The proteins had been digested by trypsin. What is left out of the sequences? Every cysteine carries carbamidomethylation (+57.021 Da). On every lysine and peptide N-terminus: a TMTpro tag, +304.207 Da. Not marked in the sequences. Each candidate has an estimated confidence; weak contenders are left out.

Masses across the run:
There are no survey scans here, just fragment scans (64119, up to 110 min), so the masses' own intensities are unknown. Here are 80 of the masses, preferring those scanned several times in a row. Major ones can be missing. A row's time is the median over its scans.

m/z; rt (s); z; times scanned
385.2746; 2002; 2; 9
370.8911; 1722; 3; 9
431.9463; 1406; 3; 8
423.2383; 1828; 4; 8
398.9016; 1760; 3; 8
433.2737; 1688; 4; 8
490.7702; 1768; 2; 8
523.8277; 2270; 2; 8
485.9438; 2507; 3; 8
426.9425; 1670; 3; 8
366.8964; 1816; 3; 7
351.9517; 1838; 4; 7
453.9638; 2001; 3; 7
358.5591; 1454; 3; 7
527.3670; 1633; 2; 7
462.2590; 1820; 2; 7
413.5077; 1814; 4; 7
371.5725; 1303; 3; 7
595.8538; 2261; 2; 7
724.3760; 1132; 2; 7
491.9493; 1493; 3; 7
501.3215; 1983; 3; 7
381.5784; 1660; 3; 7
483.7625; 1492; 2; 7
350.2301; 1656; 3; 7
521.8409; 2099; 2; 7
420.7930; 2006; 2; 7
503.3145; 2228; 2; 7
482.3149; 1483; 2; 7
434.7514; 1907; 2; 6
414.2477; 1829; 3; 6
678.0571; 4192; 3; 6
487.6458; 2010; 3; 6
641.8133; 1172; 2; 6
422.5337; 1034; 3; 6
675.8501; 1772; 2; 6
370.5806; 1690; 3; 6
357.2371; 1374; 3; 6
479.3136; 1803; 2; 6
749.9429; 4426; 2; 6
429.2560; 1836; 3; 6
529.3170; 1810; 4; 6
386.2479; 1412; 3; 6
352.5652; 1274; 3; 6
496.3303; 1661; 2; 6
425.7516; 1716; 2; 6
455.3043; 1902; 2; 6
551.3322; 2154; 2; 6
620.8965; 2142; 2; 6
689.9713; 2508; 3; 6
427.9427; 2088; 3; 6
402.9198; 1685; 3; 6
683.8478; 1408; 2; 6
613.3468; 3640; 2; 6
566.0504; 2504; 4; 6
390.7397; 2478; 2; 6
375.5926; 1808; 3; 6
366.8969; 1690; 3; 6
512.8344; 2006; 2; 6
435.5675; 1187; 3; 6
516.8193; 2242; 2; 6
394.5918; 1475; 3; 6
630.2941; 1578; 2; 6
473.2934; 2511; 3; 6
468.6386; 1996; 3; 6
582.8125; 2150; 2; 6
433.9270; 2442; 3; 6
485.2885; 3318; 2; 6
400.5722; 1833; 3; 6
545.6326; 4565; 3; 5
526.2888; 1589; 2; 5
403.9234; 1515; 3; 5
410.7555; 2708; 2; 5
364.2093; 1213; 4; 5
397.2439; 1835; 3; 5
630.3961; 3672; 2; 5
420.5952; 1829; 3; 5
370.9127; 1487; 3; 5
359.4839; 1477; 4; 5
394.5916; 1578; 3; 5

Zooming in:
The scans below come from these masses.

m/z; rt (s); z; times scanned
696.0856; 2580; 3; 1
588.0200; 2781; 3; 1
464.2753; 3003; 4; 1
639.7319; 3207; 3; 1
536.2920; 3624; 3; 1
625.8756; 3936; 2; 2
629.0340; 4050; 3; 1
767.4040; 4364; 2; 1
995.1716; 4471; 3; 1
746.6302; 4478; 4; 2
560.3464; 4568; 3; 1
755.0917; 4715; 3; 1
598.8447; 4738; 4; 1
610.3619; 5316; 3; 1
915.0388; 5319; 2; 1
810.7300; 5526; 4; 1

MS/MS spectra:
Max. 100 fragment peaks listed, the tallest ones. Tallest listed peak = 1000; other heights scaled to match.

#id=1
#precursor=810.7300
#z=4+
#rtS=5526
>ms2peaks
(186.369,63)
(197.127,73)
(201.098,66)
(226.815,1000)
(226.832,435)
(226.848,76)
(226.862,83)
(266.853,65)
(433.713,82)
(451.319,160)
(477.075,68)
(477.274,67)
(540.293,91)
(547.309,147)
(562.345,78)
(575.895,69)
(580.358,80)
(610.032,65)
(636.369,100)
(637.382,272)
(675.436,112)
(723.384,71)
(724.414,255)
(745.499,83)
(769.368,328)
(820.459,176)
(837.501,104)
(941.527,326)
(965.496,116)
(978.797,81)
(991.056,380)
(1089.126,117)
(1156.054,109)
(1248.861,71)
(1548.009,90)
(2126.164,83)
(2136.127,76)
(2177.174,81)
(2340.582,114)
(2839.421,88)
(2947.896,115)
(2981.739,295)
Peptide call: YDGEPVLEKIEVPVLIISGEK, near certain
Labelled peaks:
ion	m/z
y1	451.319
y2-H2O	562.345
y2	580.358
y3	637.382
int LEK	675.436
y4	724.414
b4	769.368
b9²⁺	820.459
y5	837.501
b11²⁺	941.527
b6	965.496
b12²⁺	991.056
b14²⁺	1089.126

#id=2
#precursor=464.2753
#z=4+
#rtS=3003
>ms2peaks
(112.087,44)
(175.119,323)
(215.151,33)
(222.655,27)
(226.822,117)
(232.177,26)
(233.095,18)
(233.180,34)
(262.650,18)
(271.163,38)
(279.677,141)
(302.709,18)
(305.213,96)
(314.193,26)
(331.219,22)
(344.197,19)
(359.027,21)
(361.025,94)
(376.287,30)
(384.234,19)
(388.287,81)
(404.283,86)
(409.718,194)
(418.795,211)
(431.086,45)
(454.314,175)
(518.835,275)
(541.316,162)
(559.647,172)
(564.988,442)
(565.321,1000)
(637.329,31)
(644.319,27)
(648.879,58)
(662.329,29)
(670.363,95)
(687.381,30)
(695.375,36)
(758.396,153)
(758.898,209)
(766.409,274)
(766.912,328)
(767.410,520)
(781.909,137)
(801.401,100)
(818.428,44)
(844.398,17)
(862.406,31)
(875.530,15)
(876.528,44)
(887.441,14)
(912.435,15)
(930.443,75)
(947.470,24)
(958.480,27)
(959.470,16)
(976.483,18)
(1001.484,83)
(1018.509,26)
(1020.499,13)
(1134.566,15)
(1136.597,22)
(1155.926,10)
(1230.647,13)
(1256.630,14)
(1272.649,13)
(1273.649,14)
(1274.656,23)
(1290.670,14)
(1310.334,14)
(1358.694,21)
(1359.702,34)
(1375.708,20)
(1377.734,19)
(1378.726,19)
Peptide call: VKAEMENLRR, near certain
Labelled peaks:
ion	m/z
imm R-NH3	112.087
y1	175.119
y3²⁺	222.655
y4-NH3²⁺	271.163
y4²⁺	279.677
intact tag	305.213
y2-NH3	314.193
y2	331.219
y5²⁺	344.197
a1	376.287
int NLR	384.234
b1	404.283
y6²⁺	409.718
b2²⁺	418.795
b3²⁺	454.314
b4²⁺	518.835
y4-NH3	541.316
b6²⁺	648.879
y5-NH3	670.363
y6-NH3	801.401
y6	818.428
y7-NH3	930.443
y7	947.470
y8-NH3	1001.484
y8	1018.509

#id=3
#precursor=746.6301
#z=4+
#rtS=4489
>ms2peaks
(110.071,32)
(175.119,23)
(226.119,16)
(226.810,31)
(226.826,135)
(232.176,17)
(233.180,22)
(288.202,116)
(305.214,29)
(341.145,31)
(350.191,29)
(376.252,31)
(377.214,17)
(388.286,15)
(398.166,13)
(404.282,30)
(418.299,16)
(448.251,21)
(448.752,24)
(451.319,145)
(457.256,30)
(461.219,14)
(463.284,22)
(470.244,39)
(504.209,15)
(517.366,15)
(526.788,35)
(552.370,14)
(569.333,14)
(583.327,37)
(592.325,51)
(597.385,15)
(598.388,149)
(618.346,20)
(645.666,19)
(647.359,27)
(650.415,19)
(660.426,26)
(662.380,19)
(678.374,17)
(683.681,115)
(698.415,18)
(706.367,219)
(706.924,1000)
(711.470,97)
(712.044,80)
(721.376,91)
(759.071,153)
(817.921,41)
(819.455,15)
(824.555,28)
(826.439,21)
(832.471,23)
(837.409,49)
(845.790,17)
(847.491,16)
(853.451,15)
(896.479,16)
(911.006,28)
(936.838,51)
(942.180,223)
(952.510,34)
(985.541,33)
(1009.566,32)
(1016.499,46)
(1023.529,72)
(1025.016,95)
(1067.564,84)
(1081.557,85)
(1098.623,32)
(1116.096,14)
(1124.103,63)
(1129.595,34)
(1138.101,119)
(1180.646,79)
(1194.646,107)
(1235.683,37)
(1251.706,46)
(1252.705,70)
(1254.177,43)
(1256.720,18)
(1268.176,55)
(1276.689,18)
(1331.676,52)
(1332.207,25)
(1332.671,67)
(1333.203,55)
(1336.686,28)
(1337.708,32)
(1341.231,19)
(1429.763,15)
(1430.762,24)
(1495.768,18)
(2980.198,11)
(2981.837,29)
Peptide call: ASENMTPQDYIGHHLNNLQLDLR, very likely
Labelled peaks:
ion	m/z
imm H	110.071
y1	175.119
y2	288.202
intact tag	305.214
b1	376.252
b2	463.284
b3	592.325
y10²⁺	618.346
a4	678.374
b4	706.367
b5	837.409
y14²⁺	853.451
y8	985.541
y17²⁺	1023.529
y9	1098.623
y10	1235.683
y12	1429.763
y12 isotope	1430.762

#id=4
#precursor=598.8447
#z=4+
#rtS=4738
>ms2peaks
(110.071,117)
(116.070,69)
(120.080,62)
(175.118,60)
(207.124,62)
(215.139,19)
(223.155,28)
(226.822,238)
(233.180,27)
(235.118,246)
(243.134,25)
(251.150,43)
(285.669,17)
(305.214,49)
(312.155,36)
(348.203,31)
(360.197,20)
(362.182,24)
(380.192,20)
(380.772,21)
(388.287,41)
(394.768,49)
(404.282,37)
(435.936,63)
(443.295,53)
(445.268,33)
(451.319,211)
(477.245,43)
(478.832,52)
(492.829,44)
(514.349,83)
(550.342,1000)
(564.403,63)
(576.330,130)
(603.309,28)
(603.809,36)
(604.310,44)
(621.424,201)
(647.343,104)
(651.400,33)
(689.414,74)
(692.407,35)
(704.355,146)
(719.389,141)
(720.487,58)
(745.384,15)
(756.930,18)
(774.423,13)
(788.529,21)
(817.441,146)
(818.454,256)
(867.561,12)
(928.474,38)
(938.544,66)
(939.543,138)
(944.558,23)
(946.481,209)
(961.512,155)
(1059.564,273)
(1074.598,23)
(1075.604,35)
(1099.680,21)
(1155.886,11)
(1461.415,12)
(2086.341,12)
Peptide call: RITLPVDPHLEITEIADR, near certain
Labelled peaks:
ion	m/z
imm H	110.071
y1	175.118
int PH-CO	207.124
int IT	215.139
int HL-CO	223.155
int PH	235.118
int LE	243.134
int HL	251.150
intact tag	305.214
int PVD	312.155
int PHL	348.203
int HLE-H2O	362.182
int HLE	380.192
b4²⁺	394.768
b5²⁺	443.295
b9³⁺	445.268
int PHLE	477.245
b6²⁺	492.829
b7²⁺	550.342
y5	603.309
y11²⁺	647.343
y6	704.355
y13-H2O²⁺	745.384
b4	788.529
y7	817.441
y8-H2O	928.474
y8	946.481
y9	1059.564
b7	1099.680

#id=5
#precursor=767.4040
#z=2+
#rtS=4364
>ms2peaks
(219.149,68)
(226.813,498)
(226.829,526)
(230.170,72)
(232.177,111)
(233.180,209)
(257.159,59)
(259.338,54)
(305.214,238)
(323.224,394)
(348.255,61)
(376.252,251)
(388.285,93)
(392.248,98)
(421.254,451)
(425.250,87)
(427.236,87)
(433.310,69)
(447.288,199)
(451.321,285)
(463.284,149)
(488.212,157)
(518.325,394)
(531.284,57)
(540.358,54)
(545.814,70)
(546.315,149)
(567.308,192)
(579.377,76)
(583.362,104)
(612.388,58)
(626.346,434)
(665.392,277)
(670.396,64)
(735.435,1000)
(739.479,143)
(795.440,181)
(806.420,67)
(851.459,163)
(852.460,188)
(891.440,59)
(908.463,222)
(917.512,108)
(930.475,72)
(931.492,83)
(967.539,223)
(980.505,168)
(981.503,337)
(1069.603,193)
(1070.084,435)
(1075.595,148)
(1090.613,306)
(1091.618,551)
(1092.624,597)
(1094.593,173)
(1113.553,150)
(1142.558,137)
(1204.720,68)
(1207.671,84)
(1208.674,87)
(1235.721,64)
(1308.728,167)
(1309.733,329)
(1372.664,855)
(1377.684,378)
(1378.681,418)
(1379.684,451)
Peptide call: SAYPQFDFVR, near certain
Labelled peaks:
ion	m/z
y2-NH3	257.159
intact tag	305.214
b1	392.248
y3	421.254
b2	463.284
b3	626.346
b5	851.459
y7-NH3	891.440
y7	908.463
b6-NH3	981.503
b7	1113.553
y9	1142.558

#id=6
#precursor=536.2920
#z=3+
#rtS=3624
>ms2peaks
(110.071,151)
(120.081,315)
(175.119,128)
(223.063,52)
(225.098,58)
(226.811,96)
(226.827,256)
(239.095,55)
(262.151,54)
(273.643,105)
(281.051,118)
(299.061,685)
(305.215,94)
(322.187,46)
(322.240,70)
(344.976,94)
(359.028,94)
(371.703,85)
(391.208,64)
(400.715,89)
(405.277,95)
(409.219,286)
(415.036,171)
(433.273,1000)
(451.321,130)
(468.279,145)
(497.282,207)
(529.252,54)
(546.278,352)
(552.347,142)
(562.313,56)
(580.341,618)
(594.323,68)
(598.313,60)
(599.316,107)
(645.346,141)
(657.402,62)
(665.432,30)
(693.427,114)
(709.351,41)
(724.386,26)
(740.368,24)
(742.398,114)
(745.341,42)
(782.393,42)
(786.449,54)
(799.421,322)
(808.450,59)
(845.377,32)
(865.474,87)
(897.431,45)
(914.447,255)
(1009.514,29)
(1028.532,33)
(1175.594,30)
Peptide call: QFLN(+0.98)GPVHSFR, near certain
Labelled peaks:
ion	m/z
imm H	110.071
imm F	120.081
y1	175.119
int HS	225.098
y4²⁺	273.643
intact tag	305.215
y2	322.187
y6²⁺	371.703
y3-H2O	391.208
a1	405.277
y3	409.219
b1	433.273
y4-NH3	529.252
y4	546.278
a2	552.347
b2	580.341
y5	645.346
a3	665.432
b3	693.427
y6-H2O	724.386
y6	742.398
y7-NH3	782.393
y7	799.421
b4	808.450
b5	865.474
y8	914.447
y9-H2O	1009.514

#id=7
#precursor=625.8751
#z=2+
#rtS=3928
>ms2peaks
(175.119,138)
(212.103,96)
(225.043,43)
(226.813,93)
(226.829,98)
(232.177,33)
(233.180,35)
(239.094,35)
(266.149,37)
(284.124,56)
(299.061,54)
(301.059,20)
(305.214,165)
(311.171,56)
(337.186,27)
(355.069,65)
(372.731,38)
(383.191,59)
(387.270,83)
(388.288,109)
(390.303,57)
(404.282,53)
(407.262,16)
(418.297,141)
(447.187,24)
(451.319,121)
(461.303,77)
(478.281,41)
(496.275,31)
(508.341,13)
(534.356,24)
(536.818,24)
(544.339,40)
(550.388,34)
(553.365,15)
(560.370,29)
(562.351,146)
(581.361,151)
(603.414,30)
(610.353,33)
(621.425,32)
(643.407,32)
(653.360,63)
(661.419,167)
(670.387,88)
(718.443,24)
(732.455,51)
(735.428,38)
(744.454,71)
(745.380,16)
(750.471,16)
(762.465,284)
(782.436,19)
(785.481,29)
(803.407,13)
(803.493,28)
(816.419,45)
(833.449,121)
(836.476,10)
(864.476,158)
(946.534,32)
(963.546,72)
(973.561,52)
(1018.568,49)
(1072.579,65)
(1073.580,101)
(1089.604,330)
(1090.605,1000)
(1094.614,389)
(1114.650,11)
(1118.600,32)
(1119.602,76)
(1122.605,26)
Peptide call: IYPGQ(+0.98)VLR, near certain
Labelled peaks:
ion	m/z
y1	175.119
int PGQ(+0.98)	284.124
intact tag	305.214
int PGQ(+0.98)V	383.191
y3	387.270
a1	390.303
b1	418.297
int YPGQ(+0.98)	447.187
int PGQ(+0.98)VL	496.275
a2	553.365
b2	581.361
y6-NH3	653.360
y6	670.387
b4	735.428
y7-NH3	816.419
y7	833.449
a5	836.476
b5	864.476
b6	963.546

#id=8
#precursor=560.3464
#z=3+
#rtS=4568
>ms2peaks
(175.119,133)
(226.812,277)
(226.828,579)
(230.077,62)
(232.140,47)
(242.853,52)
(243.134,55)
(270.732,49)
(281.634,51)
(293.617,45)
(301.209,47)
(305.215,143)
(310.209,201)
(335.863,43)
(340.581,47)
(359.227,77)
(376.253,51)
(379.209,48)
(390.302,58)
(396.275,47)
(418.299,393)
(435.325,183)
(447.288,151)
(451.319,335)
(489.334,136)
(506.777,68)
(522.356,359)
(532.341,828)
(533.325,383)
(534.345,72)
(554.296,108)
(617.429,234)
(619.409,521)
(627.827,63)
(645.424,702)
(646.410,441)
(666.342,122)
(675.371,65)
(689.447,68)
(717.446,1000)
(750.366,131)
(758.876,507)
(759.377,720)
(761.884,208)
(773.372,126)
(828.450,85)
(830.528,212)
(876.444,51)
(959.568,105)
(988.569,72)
Peptide call: LDLALETPAK, near certain
Labelled peaks:
ion	m/z
intact tag	305.215
y3²⁺	310.209
a1	390.302
b1	418.299
y1	451.319
y2	522.356
b2	533.325
y3	619.409
b3	646.410
a4	689.447
b4	717.446
b5	830.528
b6	959.568

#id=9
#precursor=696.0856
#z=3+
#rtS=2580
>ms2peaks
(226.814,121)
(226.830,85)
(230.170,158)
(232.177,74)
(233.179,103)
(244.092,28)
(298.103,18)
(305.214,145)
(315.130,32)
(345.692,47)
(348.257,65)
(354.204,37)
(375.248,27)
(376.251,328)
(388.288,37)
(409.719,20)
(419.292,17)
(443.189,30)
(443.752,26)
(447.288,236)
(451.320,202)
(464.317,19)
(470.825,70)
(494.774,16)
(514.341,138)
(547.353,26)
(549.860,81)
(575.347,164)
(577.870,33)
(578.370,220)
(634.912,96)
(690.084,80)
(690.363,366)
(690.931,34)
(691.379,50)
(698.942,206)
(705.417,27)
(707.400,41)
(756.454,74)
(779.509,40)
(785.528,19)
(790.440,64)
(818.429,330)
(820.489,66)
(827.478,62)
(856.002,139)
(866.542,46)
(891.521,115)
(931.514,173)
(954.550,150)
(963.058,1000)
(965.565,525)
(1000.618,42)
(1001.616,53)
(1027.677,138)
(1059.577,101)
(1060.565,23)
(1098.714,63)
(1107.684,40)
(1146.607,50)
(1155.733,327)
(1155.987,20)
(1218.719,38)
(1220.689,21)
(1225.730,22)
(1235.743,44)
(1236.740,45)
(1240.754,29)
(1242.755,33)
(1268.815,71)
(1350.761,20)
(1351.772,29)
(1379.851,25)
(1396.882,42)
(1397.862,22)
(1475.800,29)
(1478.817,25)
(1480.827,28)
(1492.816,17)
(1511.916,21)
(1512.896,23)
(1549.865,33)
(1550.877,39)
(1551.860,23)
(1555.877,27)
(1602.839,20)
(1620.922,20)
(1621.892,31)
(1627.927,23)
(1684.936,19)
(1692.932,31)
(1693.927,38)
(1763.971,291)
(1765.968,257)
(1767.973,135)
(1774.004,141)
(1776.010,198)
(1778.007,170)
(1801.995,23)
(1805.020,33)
Peptide call: AAQDQIGASGKK, near certain
Labelled peaks:
ion	m/z
int QD	244.092
intact tag	305.214
int AQD	315.130
a1	348.257
b1	376.251
a2	419.292
int AQDQ	443.189
b2	447.288
y1	451.320
y3²⁺	470.825
y4²⁺	514.341
a3	547.353
y5²⁺	549.860
b3	575.347
y6²⁺	578.370
y7²⁺	634.912
precursor-H2O³⁺	690.084
y8²⁺	698.942
y9²⁺	756.454
a5	790.440
b5	818.429
y10²⁺	820.489
y11²⁺	856.002
b6	931.514
y4	1027.677
b8	1059.577
y5	1098.714
b9	1146.607
y6	1155.733
y7	1268.815
y8-NH3	1379.851
y8	1396.882
y9	1511.916

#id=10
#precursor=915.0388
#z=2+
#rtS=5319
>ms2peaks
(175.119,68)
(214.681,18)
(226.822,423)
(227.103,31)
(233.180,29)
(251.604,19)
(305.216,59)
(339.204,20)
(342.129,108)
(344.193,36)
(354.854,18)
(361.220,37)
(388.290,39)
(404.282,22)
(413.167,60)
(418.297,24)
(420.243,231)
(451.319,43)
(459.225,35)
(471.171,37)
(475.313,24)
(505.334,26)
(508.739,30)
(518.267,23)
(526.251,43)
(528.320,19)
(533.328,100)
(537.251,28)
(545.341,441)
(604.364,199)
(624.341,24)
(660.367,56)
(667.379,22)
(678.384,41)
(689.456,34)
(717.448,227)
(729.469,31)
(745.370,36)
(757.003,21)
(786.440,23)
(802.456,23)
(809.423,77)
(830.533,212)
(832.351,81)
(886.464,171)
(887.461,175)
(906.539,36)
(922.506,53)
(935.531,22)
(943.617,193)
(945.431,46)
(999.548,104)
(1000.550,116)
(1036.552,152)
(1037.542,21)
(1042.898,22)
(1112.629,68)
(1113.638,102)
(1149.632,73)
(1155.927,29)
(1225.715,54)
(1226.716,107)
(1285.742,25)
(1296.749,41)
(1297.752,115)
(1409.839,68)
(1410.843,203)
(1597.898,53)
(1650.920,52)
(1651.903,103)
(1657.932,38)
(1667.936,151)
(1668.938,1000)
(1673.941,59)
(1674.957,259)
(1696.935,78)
Peptide call: DLALLLPEDAISVR, near certain
Labelled peaks:
ion	m/z
y1	175.119
intact tag	305.216
int PED	342.129
y3-NH3	344.193
y3	361.220
int PEDA	413.167
b1	420.243
a2	505.334
int PEDAI	526.251
y5-NH3	528.320
b2	533.328
y5	545.341
b3	604.364
y6	660.367
a4	689.456
b4	717.448
b5	830.533
y8	886.464
y8 isotope	887.461
b6	943.617
y9	999.548
y9 isotope	1000.550
y10	1112.629
y11	1225.715
y12	1296.749
y13	1409.839

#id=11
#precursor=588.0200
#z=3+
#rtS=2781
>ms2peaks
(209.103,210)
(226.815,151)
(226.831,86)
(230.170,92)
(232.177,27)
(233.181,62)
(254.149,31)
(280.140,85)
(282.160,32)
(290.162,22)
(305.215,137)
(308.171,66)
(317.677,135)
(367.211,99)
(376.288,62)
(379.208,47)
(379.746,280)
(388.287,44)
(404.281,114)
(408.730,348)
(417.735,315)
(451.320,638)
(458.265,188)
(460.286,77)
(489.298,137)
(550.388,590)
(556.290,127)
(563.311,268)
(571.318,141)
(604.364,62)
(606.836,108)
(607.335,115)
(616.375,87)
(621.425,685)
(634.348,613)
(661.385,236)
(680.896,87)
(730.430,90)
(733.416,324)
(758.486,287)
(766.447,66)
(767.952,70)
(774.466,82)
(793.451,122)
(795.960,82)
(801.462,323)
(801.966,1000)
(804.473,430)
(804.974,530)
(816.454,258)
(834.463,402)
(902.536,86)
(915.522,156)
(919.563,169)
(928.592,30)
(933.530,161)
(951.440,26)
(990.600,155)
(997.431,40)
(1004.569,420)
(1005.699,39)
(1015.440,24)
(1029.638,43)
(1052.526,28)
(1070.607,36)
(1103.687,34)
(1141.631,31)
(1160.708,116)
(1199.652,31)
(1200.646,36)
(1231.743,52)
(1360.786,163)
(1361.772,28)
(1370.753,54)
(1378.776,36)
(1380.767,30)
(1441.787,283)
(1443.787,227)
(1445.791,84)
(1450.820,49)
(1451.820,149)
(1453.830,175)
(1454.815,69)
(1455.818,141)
Peptide call: GSNAVTVAHAVK, near certain
Labelled peaks:
ion	m/z
int AHA	280.140
intact tag	305.215
int VAH	308.171
int VAHA	379.208
y4²⁺	379.746
y1	451.320
y2	550.388
b3	563.311
b9²⁺	571.318
b10²⁺	606.836
b10²⁺ isotope	607.335
y3	621.425
b4	634.348
b5	733.416
y4	758.486
b6-H2O	816.454
b6	834.463
b7-H2O	915.522
y6	928.592
b7	933.530
b8	1004.569
y7	1029.638
b9	1141.631

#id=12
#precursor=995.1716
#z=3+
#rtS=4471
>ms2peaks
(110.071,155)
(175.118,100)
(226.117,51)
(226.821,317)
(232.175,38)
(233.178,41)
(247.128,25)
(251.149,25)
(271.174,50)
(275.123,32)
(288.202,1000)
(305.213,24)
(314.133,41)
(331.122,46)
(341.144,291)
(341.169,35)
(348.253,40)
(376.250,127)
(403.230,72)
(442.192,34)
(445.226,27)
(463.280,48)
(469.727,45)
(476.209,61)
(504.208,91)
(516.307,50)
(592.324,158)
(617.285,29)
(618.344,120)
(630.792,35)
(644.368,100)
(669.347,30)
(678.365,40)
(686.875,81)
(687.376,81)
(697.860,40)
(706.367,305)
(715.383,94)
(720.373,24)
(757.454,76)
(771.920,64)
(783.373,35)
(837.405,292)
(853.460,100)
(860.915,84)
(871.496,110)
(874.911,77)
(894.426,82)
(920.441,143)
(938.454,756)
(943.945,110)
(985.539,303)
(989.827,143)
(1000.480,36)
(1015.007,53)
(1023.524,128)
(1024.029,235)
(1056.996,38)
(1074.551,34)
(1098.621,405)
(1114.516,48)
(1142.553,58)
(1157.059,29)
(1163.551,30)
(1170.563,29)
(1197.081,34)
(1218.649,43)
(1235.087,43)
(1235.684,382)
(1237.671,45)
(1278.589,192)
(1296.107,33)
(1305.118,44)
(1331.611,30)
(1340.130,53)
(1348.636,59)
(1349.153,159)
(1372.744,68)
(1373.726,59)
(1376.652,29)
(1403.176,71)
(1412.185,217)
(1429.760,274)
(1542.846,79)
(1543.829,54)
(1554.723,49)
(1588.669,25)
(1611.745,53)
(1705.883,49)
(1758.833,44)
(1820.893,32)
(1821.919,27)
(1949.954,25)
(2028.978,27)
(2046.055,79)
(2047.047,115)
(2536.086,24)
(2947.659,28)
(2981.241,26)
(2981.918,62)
The same neutral mass as scan 3, at another charge and at about the same time. Shared peaks include that scan's y2, y8, y9, y10, y10²⁺, y12, y14²⁺ and y17²⁺.
Peptide call: ASENMTPQDYIGHHLNNLQLDLR, near certain
Labelled peaks:
ion	m/z
imm H	110.071
y1	175.118
int PQ	226.117
int HH-CO	247.128
int HL	251.149
y2-NH3	271.174
int HH	275.123
y2	288.202
intact tag	305.213
int SEN	331.122
int PQD	341.144
a1	348.253
b1	376.250
y3	403.230
int TPQD	442.192
int IGHH	445.226
b2	463.280
int PQDY	504.208
y4	516.307
b3	592.324
y10²⁺	618.344
y5	644.368
y11-NH3²⁺	678.365
y11²⁺	686.875
y11²⁺ isotope	687.376
b4	706.367
y12²⁺	715.383
y6	757.454
y13²⁺	771.920
b5	837.405
y14²⁺	853.460
y7	871.496
b13²⁺	874.911
b6-H2O	920.441
b6	938.454
y8	985.539
y17-NH3²⁺	1015.007
y17²⁺	1023.524
y17²⁺ isotope	1024.029
b16²⁺	1056.996
y9	1098.621
b8	1163.551
b18²⁺	1170.563
y10-NH3	1218.649
y10	1235.684
b9	1278.589
y22-NH3²⁺	1296.107
b21-NH3²⁺	1340.130
b21²⁺	1348.636
y11	1372.744
y12	1429.760
y13	1542.846
b11	1554.723
b12	1611.745
y14	1705.883
y17	2046.055
y17 isotope	2047.047

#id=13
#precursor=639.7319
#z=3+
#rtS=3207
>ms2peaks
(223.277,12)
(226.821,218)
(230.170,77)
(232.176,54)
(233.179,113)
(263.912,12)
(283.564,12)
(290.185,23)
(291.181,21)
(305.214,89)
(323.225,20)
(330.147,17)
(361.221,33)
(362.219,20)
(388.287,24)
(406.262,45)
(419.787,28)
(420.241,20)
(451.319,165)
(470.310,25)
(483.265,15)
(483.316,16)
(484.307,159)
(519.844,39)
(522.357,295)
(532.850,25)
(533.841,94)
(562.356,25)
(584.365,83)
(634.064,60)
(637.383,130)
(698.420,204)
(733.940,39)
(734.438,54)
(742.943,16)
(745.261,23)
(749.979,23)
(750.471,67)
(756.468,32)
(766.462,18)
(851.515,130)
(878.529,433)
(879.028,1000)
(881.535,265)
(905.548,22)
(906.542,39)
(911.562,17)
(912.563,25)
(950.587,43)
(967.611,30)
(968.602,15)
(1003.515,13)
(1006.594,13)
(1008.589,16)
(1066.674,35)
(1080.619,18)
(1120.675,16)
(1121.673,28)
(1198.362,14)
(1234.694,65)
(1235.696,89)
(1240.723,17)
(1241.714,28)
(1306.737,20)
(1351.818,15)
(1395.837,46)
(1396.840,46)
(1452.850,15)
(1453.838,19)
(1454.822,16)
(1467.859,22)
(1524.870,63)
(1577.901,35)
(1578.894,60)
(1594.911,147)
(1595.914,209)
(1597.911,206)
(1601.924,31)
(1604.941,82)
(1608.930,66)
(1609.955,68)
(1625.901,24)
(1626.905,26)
Peptide call: TKEVTLDAK, near certain
Labelled peaks:
ion	m/z
intact tag	305.214
b1	406.262
b2²⁺	419.787
y1	451.319
b3²⁺	484.307
y2	522.357
b4²⁺	533.841
b5²⁺	584.365
precursor-NH3³⁺	634.064
y3	637.383
b7²⁺	698.420
b8²⁺	733.940
b8²⁺ isotope	734.438
y4	750.471
y8²⁺	756.468
y5	851.515
y6	950.587
b3	967.611
b4	1066.674
b7	1395.837
b7 isotope	1396.840

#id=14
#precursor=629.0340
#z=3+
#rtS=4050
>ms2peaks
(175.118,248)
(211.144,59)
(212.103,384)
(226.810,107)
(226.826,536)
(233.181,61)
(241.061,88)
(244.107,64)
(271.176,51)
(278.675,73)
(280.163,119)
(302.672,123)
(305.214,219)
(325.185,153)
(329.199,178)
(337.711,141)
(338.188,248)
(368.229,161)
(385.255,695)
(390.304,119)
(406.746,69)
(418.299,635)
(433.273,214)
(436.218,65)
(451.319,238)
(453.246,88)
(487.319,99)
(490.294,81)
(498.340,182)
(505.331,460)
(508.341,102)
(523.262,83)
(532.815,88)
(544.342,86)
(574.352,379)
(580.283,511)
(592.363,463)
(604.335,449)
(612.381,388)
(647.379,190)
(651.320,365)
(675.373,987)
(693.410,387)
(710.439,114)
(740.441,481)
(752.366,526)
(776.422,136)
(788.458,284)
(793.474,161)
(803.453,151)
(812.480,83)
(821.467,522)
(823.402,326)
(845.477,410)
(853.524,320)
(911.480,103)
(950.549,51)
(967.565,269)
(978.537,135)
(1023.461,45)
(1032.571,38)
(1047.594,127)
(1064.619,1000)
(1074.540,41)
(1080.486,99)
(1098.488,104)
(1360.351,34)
Peptide call: LSSTQPNLQNIPIR, near certain
Labelled peaks:
ion	m/z
y1	175.118
int IP	211.144
int PN	212.103
y2-NH3	271.176
intact tag	305.214
int PNL	325.185
y3-NH3	368.229
y3	385.255
a1	390.304
b1	418.299
int QPNL	453.246
b2-H2O	487.319
y4	498.340
b2	505.331
y9²⁺	532.815
b3-H2O	574.352
b3	592.363
y5	612.381
b4	693.410
y6	740.441
a5	793.474
b5-H2O	803.453
b5	821.467
y7	853.524
y8-NH3	950.549
y8	967.565
b7	1032.571
y9-NH3	1047.594
y9	1064.619

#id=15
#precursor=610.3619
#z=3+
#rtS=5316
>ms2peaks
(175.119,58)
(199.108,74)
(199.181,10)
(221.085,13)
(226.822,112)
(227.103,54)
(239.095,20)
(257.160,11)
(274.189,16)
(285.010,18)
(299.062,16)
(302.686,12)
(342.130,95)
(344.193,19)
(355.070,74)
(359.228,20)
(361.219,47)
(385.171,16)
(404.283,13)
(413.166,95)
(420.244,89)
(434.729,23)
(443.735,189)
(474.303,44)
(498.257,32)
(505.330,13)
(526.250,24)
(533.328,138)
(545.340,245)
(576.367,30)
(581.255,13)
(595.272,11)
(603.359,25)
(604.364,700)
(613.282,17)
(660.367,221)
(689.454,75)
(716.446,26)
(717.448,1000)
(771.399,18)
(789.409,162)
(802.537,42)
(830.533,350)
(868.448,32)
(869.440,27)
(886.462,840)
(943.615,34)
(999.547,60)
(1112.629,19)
The same neutral mass as scan 10, in a different charge state and at about the same time. Shared peaks include that scan's b6, y1, y3, y5, y6, y8, y9 and y10.
Peptide call: DLALLLPEDAISVR, near certain
Labelled peaks:
ion	m/z
y1	175.119
int PE-CO	199.108
int PE	227.103
y2-NH3	257.160
y2	274.189
int PED	342.130
y3-NH3	344.193
y3	361.219
int PEDA	413.166
b1	420.244
y8-H2O²⁺	434.729
y8²⁺	443.735
y4	474.303
a2	505.330
int PEDAI	526.250
b2	533.328
y5	545.340
a3	576.367
b3	604.364
int PEDAIS	613.282
y6	660.367
a4	689.454
b4	717.448
y7-H2O	771.399
y7	789.409
a5	802.537
b5	830.533
y8-H2O	868.448
y8-NH3	869.440
y8	886.462
b6	943.615
y9	999.547
y10	1112.629

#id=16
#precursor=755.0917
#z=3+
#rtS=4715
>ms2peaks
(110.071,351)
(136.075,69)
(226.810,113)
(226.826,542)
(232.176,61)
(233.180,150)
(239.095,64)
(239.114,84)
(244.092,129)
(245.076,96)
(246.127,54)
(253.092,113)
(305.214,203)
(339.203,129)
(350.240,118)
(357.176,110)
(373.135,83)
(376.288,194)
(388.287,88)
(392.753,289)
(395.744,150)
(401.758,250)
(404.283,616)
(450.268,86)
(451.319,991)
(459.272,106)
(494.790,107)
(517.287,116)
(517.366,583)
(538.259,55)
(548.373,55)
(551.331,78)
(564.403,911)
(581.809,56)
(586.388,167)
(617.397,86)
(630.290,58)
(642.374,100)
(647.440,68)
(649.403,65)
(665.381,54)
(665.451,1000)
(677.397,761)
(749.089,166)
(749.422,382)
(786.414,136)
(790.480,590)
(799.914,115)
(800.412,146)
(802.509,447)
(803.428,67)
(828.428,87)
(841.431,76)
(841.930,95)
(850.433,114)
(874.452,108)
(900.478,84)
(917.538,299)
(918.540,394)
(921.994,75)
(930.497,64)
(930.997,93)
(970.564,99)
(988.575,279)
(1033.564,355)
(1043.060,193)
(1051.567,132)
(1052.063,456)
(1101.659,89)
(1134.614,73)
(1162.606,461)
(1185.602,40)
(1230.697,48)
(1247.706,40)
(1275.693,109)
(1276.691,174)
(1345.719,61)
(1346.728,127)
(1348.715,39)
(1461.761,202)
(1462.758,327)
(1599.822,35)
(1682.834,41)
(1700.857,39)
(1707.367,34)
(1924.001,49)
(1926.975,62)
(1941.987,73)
Peptide call: VLCLQDEIADHTLK, near certain
Labelled peaks:
ion	m/z
imm H	110.071
int HT	239.114
int QD	244.092
int DE	245.076
int DH	253.092
intact tag	305.214
int LQD	357.176
int QDE	373.135
a1	376.288
y4-H2O²⁺	392.753
y4²⁺	401.758
b1	404.283
y5-H2O²⁺	450.268
y1	451.319
y5²⁺	459.272
y6²⁺	494.790
b2	517.366
y7²⁺	551.331
y2	564.403
y3-H2O	647.440
a3	649.403
y3	665.451
b3	677.397
precursor-H2O³⁺	749.089
precursor-NH3³⁺	749.422
b4	790.480
b11²⁺	799.914
b11²⁺ isotope	800.412
y4	802.509
b12-H2O²⁺	841.431
b12-H2O²⁺ isotope	841.930
b12²⁺	850.433
y5	917.538
b5	918.540
y13²⁺	930.497
y13²⁺ isotope	930.997
y6-H2O	970.564
y6	988.575
b6	1033.564
y7	1101.659
a7	1134.614
b7	1162.606
y8	1230.697
b8	1275.693
y9	1345.719
b9	1346.728
b10	1461.761
b10 isotope	1462.758
b12-NH3	1682.834

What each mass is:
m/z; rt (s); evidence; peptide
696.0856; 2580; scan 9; AAQDQIGASGKK
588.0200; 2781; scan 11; GSNAVTVAHAVK
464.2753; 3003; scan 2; VKAEMENLRR
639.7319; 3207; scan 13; TKEVTLDAK
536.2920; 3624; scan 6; QFLN(+0.98)GPVHSFR
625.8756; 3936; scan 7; IYPGQ(+0.98)VLR
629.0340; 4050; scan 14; LSSTQPNLQNIPIR
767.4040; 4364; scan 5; SAYPQFDFVR
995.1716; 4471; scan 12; ASENMTPQDYIGHHLNNLQLDLR
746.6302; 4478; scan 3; ASENMTPQDYIGHHLNNLQLDLR
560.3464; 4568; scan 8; LDLALETPAK
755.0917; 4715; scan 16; VLCLQDEIADHTLK
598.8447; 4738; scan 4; RITLPVDPHLEITEIADR
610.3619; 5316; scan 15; DLALLLPEDAISVR
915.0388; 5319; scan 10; DLALLLPEDAISVR
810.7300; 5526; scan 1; YDGEPVLEKIEVPVLIISGEK